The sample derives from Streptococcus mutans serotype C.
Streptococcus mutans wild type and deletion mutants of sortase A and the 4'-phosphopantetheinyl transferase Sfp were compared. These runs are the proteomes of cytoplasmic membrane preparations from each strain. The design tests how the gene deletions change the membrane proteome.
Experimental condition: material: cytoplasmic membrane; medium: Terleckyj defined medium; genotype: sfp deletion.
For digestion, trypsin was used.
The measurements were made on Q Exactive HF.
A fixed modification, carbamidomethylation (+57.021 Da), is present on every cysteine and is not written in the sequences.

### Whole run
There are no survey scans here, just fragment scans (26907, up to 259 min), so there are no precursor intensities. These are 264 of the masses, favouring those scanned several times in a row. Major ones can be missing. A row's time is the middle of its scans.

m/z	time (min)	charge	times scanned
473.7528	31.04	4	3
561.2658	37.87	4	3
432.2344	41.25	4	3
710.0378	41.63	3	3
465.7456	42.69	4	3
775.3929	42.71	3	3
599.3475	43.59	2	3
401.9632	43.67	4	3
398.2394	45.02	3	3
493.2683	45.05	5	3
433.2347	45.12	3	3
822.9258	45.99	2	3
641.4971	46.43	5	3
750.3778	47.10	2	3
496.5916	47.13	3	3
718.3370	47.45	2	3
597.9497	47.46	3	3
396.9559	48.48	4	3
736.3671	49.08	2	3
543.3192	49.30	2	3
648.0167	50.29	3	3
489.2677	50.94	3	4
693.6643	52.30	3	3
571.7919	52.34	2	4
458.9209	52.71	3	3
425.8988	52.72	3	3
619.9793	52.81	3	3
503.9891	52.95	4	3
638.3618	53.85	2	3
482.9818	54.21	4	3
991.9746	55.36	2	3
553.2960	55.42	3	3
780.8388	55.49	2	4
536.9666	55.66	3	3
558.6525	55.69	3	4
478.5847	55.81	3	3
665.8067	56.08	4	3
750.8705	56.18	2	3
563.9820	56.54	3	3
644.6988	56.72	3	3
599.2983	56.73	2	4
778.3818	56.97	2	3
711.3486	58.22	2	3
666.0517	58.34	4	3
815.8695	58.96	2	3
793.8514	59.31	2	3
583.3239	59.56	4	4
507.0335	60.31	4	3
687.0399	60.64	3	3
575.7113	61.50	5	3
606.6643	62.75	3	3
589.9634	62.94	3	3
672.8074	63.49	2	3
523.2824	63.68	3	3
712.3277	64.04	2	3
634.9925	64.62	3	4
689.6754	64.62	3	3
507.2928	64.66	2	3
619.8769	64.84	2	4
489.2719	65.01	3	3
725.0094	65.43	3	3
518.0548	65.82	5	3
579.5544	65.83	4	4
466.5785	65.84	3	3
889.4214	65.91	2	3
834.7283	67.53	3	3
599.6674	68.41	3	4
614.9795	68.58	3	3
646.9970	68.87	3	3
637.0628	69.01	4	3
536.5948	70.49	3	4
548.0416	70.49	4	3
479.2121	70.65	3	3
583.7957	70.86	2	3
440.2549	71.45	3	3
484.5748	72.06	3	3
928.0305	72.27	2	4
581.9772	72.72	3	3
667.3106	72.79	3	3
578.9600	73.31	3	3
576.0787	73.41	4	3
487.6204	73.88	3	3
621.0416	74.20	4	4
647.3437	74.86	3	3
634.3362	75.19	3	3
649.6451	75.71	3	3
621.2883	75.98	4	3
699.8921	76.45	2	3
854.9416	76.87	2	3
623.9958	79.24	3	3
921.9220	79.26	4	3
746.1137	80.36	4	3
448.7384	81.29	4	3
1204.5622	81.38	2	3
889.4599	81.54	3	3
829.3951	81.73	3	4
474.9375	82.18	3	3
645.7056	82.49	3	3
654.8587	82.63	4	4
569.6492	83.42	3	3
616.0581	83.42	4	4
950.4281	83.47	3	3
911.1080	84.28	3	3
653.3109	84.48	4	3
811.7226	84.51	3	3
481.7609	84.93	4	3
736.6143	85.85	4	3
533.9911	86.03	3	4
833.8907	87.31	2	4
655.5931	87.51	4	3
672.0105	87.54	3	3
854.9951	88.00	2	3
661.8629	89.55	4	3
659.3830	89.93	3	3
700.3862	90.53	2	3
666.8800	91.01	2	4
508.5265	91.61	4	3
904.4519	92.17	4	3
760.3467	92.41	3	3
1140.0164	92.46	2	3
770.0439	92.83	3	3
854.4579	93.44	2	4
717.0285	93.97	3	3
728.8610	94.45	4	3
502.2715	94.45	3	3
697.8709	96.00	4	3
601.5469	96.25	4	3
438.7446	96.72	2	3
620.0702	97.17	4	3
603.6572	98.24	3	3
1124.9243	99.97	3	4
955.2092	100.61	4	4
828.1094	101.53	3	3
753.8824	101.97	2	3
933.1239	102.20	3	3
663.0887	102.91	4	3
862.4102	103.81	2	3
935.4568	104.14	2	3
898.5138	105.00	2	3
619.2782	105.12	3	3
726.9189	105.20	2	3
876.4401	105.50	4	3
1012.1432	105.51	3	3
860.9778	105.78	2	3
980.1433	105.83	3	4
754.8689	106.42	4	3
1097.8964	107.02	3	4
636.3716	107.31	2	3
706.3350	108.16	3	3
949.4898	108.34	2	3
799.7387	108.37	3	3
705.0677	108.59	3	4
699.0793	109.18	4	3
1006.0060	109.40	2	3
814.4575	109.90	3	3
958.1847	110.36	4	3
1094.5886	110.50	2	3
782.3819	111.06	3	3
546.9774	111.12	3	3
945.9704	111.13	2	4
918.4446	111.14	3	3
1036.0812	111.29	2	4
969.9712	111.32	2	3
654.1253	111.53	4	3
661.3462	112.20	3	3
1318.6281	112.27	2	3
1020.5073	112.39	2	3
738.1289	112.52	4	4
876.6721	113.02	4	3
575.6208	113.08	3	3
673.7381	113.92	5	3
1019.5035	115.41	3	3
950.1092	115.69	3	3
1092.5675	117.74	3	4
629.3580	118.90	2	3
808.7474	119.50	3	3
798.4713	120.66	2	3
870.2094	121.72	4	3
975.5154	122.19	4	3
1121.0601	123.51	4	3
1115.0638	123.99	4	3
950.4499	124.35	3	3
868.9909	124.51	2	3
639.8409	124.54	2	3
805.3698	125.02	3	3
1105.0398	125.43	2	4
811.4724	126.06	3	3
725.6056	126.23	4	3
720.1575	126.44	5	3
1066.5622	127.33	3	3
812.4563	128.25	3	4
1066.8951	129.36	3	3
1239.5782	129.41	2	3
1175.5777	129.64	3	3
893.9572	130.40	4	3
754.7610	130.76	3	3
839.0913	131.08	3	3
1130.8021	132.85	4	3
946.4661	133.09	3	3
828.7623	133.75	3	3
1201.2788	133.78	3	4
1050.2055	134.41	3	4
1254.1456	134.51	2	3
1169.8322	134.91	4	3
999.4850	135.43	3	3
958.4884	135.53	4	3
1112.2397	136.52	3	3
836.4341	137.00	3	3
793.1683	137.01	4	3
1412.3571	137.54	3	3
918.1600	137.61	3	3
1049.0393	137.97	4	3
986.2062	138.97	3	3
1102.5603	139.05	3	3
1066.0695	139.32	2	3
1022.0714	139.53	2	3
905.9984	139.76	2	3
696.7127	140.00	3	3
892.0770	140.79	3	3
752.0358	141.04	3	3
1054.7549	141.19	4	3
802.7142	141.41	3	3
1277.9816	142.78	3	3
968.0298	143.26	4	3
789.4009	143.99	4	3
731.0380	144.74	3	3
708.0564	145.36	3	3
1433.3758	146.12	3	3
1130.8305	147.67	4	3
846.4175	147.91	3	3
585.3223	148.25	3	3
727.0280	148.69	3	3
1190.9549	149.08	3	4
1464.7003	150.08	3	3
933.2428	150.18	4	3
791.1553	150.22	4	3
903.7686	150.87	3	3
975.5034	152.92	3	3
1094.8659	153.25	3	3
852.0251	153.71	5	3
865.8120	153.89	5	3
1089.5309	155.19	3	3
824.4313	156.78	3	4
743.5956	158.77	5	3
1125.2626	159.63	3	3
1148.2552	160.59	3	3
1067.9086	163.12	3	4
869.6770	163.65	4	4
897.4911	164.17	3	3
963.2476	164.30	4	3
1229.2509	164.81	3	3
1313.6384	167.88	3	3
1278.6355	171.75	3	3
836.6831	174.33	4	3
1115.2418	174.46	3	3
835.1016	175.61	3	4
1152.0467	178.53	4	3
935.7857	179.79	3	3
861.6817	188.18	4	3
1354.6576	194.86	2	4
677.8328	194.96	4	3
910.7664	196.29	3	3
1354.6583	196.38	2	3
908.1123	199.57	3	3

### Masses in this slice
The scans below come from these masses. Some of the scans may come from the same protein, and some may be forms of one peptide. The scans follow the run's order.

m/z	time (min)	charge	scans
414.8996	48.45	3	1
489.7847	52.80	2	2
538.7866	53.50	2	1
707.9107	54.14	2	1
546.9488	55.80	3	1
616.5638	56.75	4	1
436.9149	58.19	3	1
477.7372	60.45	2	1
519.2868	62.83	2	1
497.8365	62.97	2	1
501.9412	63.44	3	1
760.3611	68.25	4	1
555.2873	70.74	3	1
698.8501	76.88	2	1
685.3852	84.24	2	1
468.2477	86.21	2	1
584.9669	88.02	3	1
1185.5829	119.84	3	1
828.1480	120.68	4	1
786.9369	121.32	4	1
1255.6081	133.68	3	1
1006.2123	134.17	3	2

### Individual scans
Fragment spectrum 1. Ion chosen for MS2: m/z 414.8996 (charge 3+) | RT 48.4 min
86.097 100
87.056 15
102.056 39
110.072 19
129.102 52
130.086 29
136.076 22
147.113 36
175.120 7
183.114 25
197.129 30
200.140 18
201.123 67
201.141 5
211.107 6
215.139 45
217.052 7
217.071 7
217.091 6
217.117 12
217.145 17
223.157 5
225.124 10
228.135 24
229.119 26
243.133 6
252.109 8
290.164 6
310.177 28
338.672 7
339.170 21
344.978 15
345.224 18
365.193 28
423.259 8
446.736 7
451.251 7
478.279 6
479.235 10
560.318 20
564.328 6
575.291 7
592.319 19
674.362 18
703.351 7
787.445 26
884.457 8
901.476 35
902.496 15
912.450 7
Peak assignments: y1 +K 147.11 | y2 +Y 310.18 | y3 +I 423.26 | y4 +H 560.32 | y5 +N 674.36 | y6 +L 787.45 | y7 +N 901.48 | y7^2 451.25 | b2 +VE 229.12 | y1-H2O 129.10 | y1-NH3 130.09 | y7-NH3 884.46 | b2-H2O 211.11 | a2 201.12 | int. LN-CO 200.14 | int. EL-CO 215.14 | int. EL-H2O 225.12 | int. LN 228.14 | int. EL 243.13 | int. NH 252.11 | int. LNH 365.19 | int. LNHI 478.28 | int. NLNH 479.24 | Imm-L/I 86.10 | Imm-N 87.06 | Imm-E 102.06 | Imm-H 110.07 | Imm-Y 136.08
Candidate: VELNLNHIYK
Reliability: 0.99
Protein: Multiple sugar-binding transport ATP-binding protein MsmK (msmK, Q00752)

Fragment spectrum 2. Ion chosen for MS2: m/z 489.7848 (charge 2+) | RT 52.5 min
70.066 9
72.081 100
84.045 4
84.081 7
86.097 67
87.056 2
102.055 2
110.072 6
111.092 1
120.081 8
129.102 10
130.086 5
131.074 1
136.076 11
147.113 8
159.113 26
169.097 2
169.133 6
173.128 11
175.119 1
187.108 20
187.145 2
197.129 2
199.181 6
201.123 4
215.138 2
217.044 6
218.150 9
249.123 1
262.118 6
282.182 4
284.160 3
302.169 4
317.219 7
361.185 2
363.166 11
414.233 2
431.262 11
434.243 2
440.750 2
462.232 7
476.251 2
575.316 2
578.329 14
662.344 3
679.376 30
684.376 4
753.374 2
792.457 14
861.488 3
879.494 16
Peak assignments: y1 +K 147.11 | y2 +A 218.15 | y3 +V 317.22 | y4 +N 431.26 | y5 +F 578.33 | y6 +T 679.38 | y7 +L 792.46 | y8 +S 879.49 | b2 +VS 187.11 | b6 662.34 | y1-H2O 129.10 | y1-NH3 130.09 | y2-NH3 201.12 | y4-NH3 414.23 | y8-H2O 861.49 | b2-H2O 169.10 | b3-H2O 282.18 | a2 159.11 | int. LT-CO 187.15 | int. LT-H2O 197.13 | int. LT 215.14 | int. TF 249.12 | int. FN 262.12 | int. SLT-H2O 284.16 | int. SLT 302.17 | int. FNV 361.19 | int. TFN 363.17 | int. TFNV 462.23 | int. LTFN 476.25 | Imm-V 72.08 | Imm-K-NH3 84.08 | Imm-L/I 86.10 | Imm-N 87.06 | Imm-F 120.08
Candidate: VSLTFNVAK
Reliability: 0.99
Protein: Multiple sugar-binding transport ATP-binding protein MsmK (msmK, Q00752)

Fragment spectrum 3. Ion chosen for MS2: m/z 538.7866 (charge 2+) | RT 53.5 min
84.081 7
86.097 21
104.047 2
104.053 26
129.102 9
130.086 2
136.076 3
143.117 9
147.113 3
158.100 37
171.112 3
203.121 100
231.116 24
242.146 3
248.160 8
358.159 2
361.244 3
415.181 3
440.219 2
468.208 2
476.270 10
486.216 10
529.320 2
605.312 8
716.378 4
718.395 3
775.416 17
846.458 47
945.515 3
Peak assignments: y1 +K 147.11 | y2 +T 248.16 | y3 +I 361.24 | y4 +D 476.27 | y5 +E 605.31 | y6 +L 718.40 | y7 +G 775.42 | y8 +A 846.46 | y9 +V 945.52 | b2 +MV 231.12 | y1-H2O 129.10 | y1-NH3 130.09 | a2 203.12 | int. VA-CO 143.12 | int. VA 171.11 | int. LED 358.16 | int. GLED 415.18 | Imm-K-NH3 84.08 | Imm-L/I 86.10 | Imm-M 104.05
Candidate: MVAGLEDITK
Reliability: 0.99
Protein: Multiple sugar-binding transport ATP-binding protein MsmK (msmK, Q00752)

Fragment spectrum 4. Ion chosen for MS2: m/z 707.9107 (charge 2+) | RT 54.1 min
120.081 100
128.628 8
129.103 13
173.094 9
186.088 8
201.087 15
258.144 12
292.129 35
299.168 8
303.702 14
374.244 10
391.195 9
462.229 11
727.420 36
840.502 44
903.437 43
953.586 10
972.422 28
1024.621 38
Peak assignments: y7 727.42 | y8 +L 840.50 | y9 +I 953.59 | y10 +A 1024.62 | b3 +SGF 292.13 | b4 +V 391.20 | b5 +A 462.23 | y1-H2O 129.10 | Imm-F 120.08
Candidate: SGFVAILGRPNVGK
Reliability: 0.90
Protein: GTPase Era (era, P37214)

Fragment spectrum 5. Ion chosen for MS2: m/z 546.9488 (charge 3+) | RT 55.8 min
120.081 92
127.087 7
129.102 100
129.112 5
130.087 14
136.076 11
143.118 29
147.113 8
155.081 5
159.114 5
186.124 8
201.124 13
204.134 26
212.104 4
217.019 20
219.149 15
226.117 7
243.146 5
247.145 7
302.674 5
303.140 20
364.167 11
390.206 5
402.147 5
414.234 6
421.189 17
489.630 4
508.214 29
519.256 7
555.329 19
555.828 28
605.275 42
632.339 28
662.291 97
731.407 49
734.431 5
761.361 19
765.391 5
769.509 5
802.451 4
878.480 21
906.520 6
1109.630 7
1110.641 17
Peak assignments: y1 +K 147.11 | y2 +G 204.13 | y3 +C 364.17 | y4 +G 421.19 | y5 +S 508.21 | y6 +P 605.28 | y6^2 303.14 | y7 +G 662.29 | y8 +V 761.36 | b2 +NK 243.15 | b4 +EF 519.26 | b5 +I 632.34 | b6 +V 731.41 | b7 +F 878.48 | y1-H2O 129.10 | y1-NH3 130.09 | y2-H2O 186.12 | b2-NH3 226.12 | int. GP-CO 127.09 | int. GP 155.08 | int. VF-CO 219.15 | int. VF 247.15 | int. PSGC 402.15 | Imm-F 120.08
Candidate: NKEFIVFVGPSGCGK
Reliability: 0.99
Protein: Multiple sugar-binding transport ATP-binding protein MsmK (msmK, Q00752)

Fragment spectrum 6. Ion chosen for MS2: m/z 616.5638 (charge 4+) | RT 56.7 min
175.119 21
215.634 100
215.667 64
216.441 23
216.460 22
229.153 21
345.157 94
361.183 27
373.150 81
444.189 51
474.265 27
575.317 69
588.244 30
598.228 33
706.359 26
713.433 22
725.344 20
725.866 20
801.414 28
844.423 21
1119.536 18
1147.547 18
Peak assignments: y1 +R 175.12 | y3 +AD 361.18 | y4 +L 474.27 | y5 +T 575.32 | y6 +M 706.36 | b7 713.43
Candidate: RIGATTIYVTHDQTEAMTLADR
Reliability: 0.90
Protein: Multiple sugar-binding transport ATP-binding protein MsmK (msmK, Q00752)

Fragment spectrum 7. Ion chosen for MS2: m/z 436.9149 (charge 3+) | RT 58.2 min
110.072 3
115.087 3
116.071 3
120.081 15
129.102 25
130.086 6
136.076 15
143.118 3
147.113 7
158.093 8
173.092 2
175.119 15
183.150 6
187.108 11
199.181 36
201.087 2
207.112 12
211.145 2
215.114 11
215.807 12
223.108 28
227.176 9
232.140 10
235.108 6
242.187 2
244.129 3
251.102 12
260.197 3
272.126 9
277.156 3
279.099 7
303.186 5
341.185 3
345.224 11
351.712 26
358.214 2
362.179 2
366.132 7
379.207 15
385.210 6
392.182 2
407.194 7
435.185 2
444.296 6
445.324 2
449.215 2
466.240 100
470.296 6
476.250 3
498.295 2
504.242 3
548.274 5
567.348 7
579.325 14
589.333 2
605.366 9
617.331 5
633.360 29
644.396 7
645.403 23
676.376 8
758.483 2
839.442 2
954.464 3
Peak assignments: y1 +R 175.12 | y2 +G 232.14 | y3 +F 379.21 | y4 +S 466.24 | y5 +I 579.33 | y6 +P 676.38 | y7 +Y 839.44 | y8 +D 954.46 | b2 +LL 227.18 | b4 +KD 470.30 | b5 +Y 633.36 | y1-NH3 158.09 | y2-NH3 215.11 | y3-NH3 362.18 | y4-NH3 449.22 | a2 199.18 | a5 605.37 | int. PI-CO 183.15 | int. SF-CO 207.11 | int. PI 211.15 | int. SF 235.11 | int. LK 242.19 | int. KD 244.13 | int. DY-CO 251.10 | int. DY 279.10 | int. KDY 407.19 | int. KDYP 504.24 | Imm-F 120.08 | Imm-Y 136.08
Candidate: LLKDYPISFGR
Reliability: 0.99
Protein: Cytidylate kinase (cmk, Q8DV23)

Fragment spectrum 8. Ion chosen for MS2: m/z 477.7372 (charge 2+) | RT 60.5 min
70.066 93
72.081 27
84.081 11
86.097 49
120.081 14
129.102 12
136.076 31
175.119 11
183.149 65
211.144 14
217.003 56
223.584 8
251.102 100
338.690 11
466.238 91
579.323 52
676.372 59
Compared with scan 7, the neutral mass is about 354.26 Da lighter. The peaks in common include that scan's y1, y4, y5 and y6.
Peak assignments: y1 +R 175.12 | y4 +SFG 466.24 | y5 +I 579.32 | y6 +P 676.37 | y6^2 338.69 | a2 251.10 | int. PI-CO 183.15 | int. PI 211.14 | Imm-P 70.07 | Imm-L/I 86.10 | Imm-F 120.08 | Imm-Y 136.08
Candidate: DYPISFGR
Reliability: 0.99
Protein: Cytidylate kinase (cmk, Q8DV23)

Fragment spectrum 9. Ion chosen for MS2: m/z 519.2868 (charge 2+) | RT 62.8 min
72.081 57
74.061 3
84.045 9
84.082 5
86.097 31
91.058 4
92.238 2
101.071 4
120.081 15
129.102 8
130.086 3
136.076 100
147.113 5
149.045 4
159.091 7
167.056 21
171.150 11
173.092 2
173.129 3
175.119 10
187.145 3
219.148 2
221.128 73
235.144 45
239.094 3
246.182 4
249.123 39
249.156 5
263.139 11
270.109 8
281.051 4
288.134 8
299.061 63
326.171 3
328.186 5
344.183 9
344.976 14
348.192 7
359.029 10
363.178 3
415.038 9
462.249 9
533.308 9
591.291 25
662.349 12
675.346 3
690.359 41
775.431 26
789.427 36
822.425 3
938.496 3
Peak assignments: y1 +K 147.11 | y2 +V 246.18 | y4 +TW 533.31 | y5 +E 662.35 | y6 +L 775.43 | y7 +Y 938.50 | b2 +VY 263.14 | y1-H2O 129.10 | y1-NH3 130.09 | a2 235.14 | int. LET-H2O 326.17 | int. LET 344.18 | Imm-V 72.08 | Imm-T 74.06 | Imm-E-H2O 84.05 | Imm-K-NH3 84.08 | Imm-L/I 86.10 | Imm-Y 136.08 | Imm-W 159.09
Candidate: VYLETWVK
Reliability: 0.99
Protein: GTPase Era (era, P37214)
Probably co-isolated: TFVVEVMGR (2+), giving y1 175.12 | b2 249.12 | b3 348.19 | y3 363.18 | y4 462.25 | y5 591.29 | y6 690.36 | y7 789.43

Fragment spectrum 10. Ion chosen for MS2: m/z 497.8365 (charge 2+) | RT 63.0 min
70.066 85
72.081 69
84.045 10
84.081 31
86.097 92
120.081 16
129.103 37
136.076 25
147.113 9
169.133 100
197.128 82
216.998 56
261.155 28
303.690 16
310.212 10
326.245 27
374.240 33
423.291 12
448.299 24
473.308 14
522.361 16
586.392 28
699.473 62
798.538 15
Peak assignments: y1 +K 147.11 | y2 +N 261.16 | y3 +I 374.24 | y4 +V 473.31 | y5 +L 586.39 | y6 +I 699.47 | y7 +V 798.54 | y8^2 +P 448.30 | b2 +VP 197.13 | b5 +VIL 522.36 | y1-H2O 129.10 | a2 169.13 | int. PVI 310.21 | int. VIL 326.25 | Imm-P 70.07 | Imm-V 72.08 | Imm-K-NH3 84.08 | Imm-L/I 86.10
Candidate: VPVILVINK
Reliability: 0.99
Protein: GTPase Era (era, P37214)

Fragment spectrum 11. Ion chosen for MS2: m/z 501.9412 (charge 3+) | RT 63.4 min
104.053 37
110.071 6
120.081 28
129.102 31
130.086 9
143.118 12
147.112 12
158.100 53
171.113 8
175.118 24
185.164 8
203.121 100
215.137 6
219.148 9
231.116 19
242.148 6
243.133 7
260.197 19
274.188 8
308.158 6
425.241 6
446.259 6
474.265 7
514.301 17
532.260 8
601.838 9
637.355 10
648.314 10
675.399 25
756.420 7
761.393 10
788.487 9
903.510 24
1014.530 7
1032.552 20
Relative to scan 3, the neutral mass is about 427.24 Da heavier. Recurring here: scan 3's b2 and y1. Moved by the same mass: scan 3's y2 to 675.40 (y6 here), y3 to 788.49 (y7 here), y4 to 903.51 (y8 here), y5 to 1032.55 (y9 here).
Peak assignments: y1 +K 147.11 | y2 +L 260.20 | y4 +GE 446.26 | y6 +TK 675.40 | y7 +I 788.49 | y8 +D 903.51 | y9 +E 1032.55 | y11^2 +GL 601.84 | y12^2 +A 637.36 | b2 +MV 231.12 | y1-H2O 129.10 | y1-NH3 130.09 | y9-H2O 1014.53 | a2 203.12 | int. VA-CO 143.12 | int. VA 171.11 | int. IT 215.14 | int. AGL 242.15 | int. LE 243.13 | Imm-M 104.05
Candidate: MVAGLEDITKGELK
Reliability: 0.99
Protein: Multiple sugar-binding transport ATP-binding protein MsmK (msmK, Q00752)

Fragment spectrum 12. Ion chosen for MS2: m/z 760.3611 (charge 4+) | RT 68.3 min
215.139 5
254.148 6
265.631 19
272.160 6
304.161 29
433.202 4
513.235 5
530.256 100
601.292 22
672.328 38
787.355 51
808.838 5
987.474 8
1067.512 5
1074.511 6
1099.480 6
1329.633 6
Peak assignments: b5 530.26 | a3 272.16
Candidate: DIAMVFQNYALYPHMSVYDNMAFGLK
Reliability: 0.60
Protein: Multiple sugar-binding transport ATP-binding protein MsmK (msmK, Q00752), if the peptide is right

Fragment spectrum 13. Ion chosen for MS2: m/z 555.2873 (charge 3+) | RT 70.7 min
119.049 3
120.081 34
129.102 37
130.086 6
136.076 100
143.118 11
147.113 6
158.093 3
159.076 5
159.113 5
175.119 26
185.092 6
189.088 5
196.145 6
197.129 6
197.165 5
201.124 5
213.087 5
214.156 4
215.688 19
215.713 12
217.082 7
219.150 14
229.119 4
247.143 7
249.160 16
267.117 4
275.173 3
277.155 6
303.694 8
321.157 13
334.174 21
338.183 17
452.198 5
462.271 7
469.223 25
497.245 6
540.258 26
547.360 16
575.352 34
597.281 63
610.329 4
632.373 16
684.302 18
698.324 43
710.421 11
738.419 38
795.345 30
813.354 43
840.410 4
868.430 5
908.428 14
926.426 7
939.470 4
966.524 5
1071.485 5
Peak assignments: y1 +R 175.12 | y2 +Y 338.18 | y3 +M 469.22 | y4 +A 540.26 | y5 +G 597.28 | y6 +T 698.32 | y7 +D 813.35 | y8 +L 926.43 | b4 462.27 | b5 +I 575.35 | b6 +Y 738.42 | b8 +LD 966.52 | y1-NH3 158.09 | y2-NH3 321.16 | y3-NH3 452.20 | y7-H2O 795.35 | y8-H2O 908.43 | y9-H2O 1071.49 | a5 547.36 | a6 710.42 | int. TG 159.08 | int. DT-CO 189.09 | int. LD-CO 201.12 | int. DT 217.08 | int. LD 229.12 | int. YI-CO 249.16 | int. YI 277.16 | int. LGY 334.17 | Imm-Y 136.08
Candidate: KLGYIYLDTGAMYR
Reliability: 0.99
Protein: a variant or close relative of Cytidylate kinase (cmk, Q8DV23)

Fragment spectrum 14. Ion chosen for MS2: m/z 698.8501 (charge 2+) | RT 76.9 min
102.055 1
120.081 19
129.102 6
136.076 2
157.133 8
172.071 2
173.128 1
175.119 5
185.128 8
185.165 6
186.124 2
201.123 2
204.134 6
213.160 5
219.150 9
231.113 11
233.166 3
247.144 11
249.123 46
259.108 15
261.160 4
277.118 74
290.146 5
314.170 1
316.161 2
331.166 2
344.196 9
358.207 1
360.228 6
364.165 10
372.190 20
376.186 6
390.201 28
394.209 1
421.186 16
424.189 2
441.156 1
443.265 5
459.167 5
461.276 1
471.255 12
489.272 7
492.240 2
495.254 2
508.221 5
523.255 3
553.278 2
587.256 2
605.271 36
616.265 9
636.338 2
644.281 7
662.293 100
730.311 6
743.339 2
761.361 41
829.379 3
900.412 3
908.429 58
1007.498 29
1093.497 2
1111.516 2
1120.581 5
Against scan 5, the neutral mass is about 242.14 Da lighter. Recurring here: that scan's y2, y3, y4, y5, y6, y7 and y8. Moved by the same mass: that scan's b4 to 277.12 (b2 here), b5 to 390.20 (b3 here), b6 to 489.27 (b4 here), b7 to 636.34 (b5 here).
Peak assignments: y2 +GK 204.13 | y3 +C 364.17 | y4 +G 421.19 | y5 +S 508.22 | y6 +P 605.27 | y7 +G 662.29 | y8 +V 761.36 | y9 +F 908.43 | y10 +V 1007.50 | y11 +I 1120.58 | b2 +EF 277.12 | b3 +I 390.20 | b4 +V 489.27 | b5 +F 636.34 | y1-H2O 129.10 | y2-H2O 186.12 | y6-H2O 587.26 | y7-H2O 644.28 | b2-H2O 259.11 | b3-H2O 372.19 | b4-H2O 471.26 | a1 102.06 | a2 249.12 | a4 461.28 | int. IV-CO 185.17 | int. IV 213.16 | int. VF-CO 219.15 | int. FI-CO 233.17 | int. VF 247.14 | int. FI 261.16 | int. FIV 360.23 | int. PSGCG 459.17 | Imm-F 120.08
Candidate: EFIVFVGPSGCGK
Reliability: 0.99
Protein: Multiple sugar-binding transport ATP-binding protein MsmK (msmK, Q00752)

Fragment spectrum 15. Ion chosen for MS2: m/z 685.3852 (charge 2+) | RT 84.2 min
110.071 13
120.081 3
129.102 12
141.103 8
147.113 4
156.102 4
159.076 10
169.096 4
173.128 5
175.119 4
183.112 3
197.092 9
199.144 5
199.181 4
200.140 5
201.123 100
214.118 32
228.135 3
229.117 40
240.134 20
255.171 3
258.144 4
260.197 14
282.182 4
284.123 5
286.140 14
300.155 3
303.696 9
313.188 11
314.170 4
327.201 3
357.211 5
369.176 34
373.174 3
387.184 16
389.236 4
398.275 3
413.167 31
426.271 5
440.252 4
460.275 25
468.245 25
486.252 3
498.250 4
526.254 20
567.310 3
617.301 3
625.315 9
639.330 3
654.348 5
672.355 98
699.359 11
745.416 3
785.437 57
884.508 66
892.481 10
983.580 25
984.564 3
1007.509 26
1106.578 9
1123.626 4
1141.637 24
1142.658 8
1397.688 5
Peak assignments: y1 +K 147.11 | y2 +L 260.20 | y3 +E 389.24 | y4 +A 460.28 | y6 +PD 672.36 | y7 +L 785.44 | y8 +V 884.51 | y9 +V 983.58 | y11 +GT 1141.64 | b2 +DI 229.12 | b3 +G 286.14 | b4 +T 387.18 | b5 +V 486.25 | y1-H2O 129.10 | y6-H2O 654.35 | y11-H2O 1123.63 | b4-H2O 369.18 | b5-H2O 468.25 | b6-H2O 567.31 | b9-H2O 892.48 | a2 201.12 | a3 258.14 | int. GT 159.08 | int. VV 199.14 | int. PDA 284.12 | int. AEL 314.17 | int. GTVV 357.21 | int. PDAE 413.17
Candidate: DIGTVVLPDAELK
Reliability: 0.99
Protein: Cytidylate kinase (cmk, Q8DV23)
Probably co-isolated: VNIIDTPGHVDFTIEVQR (3+), giving y1 175.12 | b2 214.12 | b3 327.20 | y6 745.42 | y8 1007.51 | y9 1106.58

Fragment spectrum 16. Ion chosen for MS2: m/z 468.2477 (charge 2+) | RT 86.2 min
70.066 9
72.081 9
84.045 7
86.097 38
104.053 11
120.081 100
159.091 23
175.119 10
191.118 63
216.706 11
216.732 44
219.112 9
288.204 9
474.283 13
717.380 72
Peak assignments: y1 +R 175.12 | y2 +I 288.20 | y3 +W 474.28 | y5 +GW 717.38 | b2 +AF 219.11 | a2 191.12 | Imm-L/I 86.10 | Imm-F 120.08 | Imm-W 159.09
Candidate: AFGWWIR
Reliability: 0.98
Protein: 1-acyl-sn-glycerol-3-phosphate acyltransferase (IGS65_004875, A0AAX1K0J7)

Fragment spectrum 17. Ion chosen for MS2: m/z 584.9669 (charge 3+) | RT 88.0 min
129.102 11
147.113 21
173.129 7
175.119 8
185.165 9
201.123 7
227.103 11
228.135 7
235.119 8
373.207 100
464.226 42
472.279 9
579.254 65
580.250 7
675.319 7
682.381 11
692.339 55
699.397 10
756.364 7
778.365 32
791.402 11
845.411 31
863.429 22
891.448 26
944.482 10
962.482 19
Peak assignments: y1 +R 175.12 | y4 +SMA 464.23 | y5 +D 579.25 | y6 +I 692.34 | y7 +V 791.40 | b8 863.43 | b9 +V 962.48 | b8-H2O 845.41 | b9-H2O 944.48 | int. PH 235.12
Candidate: EEIPHSVAVVIDSMAR
Reliability: 0.90
Protein: GTPase Era (era, P37214)

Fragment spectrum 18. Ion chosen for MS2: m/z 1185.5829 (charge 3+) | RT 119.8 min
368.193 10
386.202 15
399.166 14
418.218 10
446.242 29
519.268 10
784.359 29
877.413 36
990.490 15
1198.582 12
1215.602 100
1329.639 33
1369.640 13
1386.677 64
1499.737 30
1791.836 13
Peak assignments: y3 +WGR 418.22 | y4 +T 519.27 | y7 +TEQ 877.41 | y8 +I 990.49 | y10 +PQ 1215.60 | y11 +N 1329.64 | y12 +G 1386.68 | y13 +L 1499.74 | b4 386.20 | b7 +PWD 784.36 | y10-NH3 1198.58 | y12-NH3 1369.64 | b4-H2O 368.19 | int. PWD 399.17
Candidate: IGSQPWDPLTQQADQVYQLGNPQITEQTWGR
Reliability: 0.90
Protein: tRNA(Met) cytidine acetate ligase (tmcAL, A0AAX1K328)

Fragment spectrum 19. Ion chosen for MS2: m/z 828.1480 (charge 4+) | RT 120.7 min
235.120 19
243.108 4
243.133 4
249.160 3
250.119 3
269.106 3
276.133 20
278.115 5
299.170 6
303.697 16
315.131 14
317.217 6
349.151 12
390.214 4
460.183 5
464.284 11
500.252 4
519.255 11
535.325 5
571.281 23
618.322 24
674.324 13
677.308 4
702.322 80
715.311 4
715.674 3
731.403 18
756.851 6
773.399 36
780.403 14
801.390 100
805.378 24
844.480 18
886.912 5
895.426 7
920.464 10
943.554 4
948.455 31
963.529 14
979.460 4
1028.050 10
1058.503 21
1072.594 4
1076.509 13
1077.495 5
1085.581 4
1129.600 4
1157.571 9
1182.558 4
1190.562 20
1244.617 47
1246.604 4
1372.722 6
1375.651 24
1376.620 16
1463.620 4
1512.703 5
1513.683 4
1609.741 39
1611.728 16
Peak assignments: y3 +GLK 317.22 | y4 +F 464.28 | y5 +A 535.33 | y7 +NM 780.40 | y8 +D 895.43 | y9 +Y 1058.50 | y10 +V 1157.57 | y11 +S 1244.62 | y12 +M 1375.65 | y13 +H 1512.70 | y13^2 756.85 | y14 +P 1609.74 | y14^2 805.38 | y15^2 +Y 886.91 | b4 500.25 | b5 +A 571.28 | b6 +M 702.32 | b7 +V 801.39 | b8 +F 948.46 | b9 +Q 1076.51 | b10 +N 1190.56 | b11^2 +Y 677.31 | a6 674.32 | a7 773.40 | a8 920.46 | int. PH 235.12 | int. QN 243.11 | int. NY-CO 250.12 | int. HM 269.11 | int. FQ 276.13 | int. NY 278.12 | int. NYA 349.15
Candidate: DRDIAMVFQNYALYPHMSVYDNMAFGLK
Reliability: 0.90
Protein: Multiple sugar-binding transport ATP-binding protein MsmK (msmK, Q00752)

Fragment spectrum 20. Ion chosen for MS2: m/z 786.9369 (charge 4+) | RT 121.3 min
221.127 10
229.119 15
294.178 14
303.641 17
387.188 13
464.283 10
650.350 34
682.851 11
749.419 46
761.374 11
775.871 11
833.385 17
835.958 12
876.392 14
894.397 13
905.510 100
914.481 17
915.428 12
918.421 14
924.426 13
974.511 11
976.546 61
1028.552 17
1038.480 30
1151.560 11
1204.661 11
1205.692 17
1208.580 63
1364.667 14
Peak assignments: y5 650.35 | y6 +V 749.42 | y8 +GV 905.51 | y9 +A 976.55 | y11 +DI 1204.66 | b20^2 1028.55 | int. ID 229.12 | int. TGID 387.19
Candidate: KISPLKPAADAITFDTTGIDIAGVVNFIEK
Reliability: 0.60
Protein: Cytidylate kinase (cmk, Q8DV23), if the peptide is right

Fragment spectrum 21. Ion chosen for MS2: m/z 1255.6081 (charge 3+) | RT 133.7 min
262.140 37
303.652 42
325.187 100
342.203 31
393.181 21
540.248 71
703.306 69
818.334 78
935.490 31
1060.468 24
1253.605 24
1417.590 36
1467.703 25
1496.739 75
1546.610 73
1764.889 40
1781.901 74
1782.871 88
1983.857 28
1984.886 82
Peak assignments: y2 +DK 262.14 | y3 +M 393.18 | y4 +F 540.25 | y5 +Y 703.31 | y6 +D 818.33 | y8 +EI 1060.47 | y11 +NQD 1417.59 | y12 +E 1546.61 | b3 +ILD 342.20 | b8 935.49 | b13 1496.74 | b16 +ITA 1781.90 | int. PLN 325.19
Candidate: ILDVEVEHPIYGMITAPLNIENQDEIDYFMDK
Reliability: 0.90
Protein: Transcription repressor NadR (IGS65_006215, A0AAX1K180)

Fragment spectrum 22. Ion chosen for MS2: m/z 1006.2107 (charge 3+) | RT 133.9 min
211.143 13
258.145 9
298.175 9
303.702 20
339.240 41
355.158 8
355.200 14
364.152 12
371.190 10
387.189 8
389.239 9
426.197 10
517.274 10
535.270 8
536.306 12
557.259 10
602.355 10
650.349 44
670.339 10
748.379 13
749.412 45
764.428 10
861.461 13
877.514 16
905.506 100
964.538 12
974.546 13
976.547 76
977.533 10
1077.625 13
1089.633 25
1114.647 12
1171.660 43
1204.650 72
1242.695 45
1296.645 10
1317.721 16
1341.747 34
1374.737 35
Peak assignments: y3 +IEK 389.24 | y4 +F 536.31 | y5 +N 650.35 | y6 +V 749.41 | y8 +GV 905.51 | y9 +A 976.55 | y10 +I 1089.63 | y11 +D 1204.65 | y12 +I 1317.72 | y13 +G 1374.74 | b3 +ISP 298.18 | b10 964.54 | b11 +I 1077.63 | y2-H2O 258.15 | int. PL 211.14 | int. PLK 339.24 | int. PAAD 355.16 | int. ADAI 371.19 | int. PAADA 426.20
Candidate: ISPLKPAADAITFDTTGIDIAGVVNFIEK
Reliability: 0.90
Protein: Cytidylate kinase (cmk, Q8DV23)

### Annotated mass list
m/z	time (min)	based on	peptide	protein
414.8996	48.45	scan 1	VELNLNHIYK	msmK
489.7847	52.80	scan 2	VSLTFNVAK	msmK
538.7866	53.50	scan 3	MVAGLEDITK	msmK
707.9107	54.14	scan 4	SGFVAILGRPNVGK	era
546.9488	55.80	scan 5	NKEFIVFVGPSGCGK	msmK
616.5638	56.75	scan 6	RIGATTIYVTHDQTEAMTLADR	msmK
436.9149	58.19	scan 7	LLKDYPISFGR	cmk
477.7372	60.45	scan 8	DYPISFGR	cmk
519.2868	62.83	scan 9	VYLETWVK	era
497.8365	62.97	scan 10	VPVILVINK	era
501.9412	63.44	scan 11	MVAGLEDITKGELK	msmK
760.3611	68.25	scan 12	DIAMVFQNYALYPHMSVYDNMAFGLK (uncertain)	msmK, if the peptide is right
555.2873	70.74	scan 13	KLGYIYLDTGAMYR	a variant or close relative of cmk
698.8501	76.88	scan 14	EFIVFVGPSGCGK	msmK
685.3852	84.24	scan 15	DIGTVVLPDAELK	cmk
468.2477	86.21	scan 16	AFGWWIR	1-acyl-sn-glycerol-3-phosphate acyltransferase (A0AAX1K0J7)
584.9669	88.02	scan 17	EEIPHSVAVVIDSMAR	era
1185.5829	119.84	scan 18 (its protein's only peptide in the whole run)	IGSQPWDPLTQQADQVYQLGNPQITEQTWGR	tmcAL (rests on one peptide)
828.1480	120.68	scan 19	DRDIAMVFQNYALYPHMSVYDNMAFGLK	msmK
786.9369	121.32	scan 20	KISPLKPAADAITFDTTGIDIAGVVNFIEK (uncertain)	cmk, if the peptide is right
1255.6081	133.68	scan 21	ILDVEVEHPIYGMITAPLNIENQDEIDYFMDK	Transcription repressor NadR (A0AAX1K180)
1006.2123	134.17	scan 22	ISPLKPAADAITFDTTGIDIAGVVNFIEK	cmk

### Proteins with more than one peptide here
- Scans 1, 2, 3, 5, 6, 11, 14 and 19: 8 peptides of Multiple sugar-binding transport ATP-binding protein MsmK (msmK, Q00752). These scans cover residues 2-11, 30-44, 50-63, 76-103, 184-205 and 356-364 of its 377 residues. Scan 12 may belong here too.
- Scans 4, 9, 10 and 17: 4 peptides of GTPase Era (era, P37214). These scans cover residues 5-18, 114-122, 204-219 and 270-277 of its 299 residues.
- Scans 7, 8, 13, 15 and 22: 5 peptides of Cytidylate kinase (cmk, Q8DV23) or of its close relatives. Scan 20 may belong here too.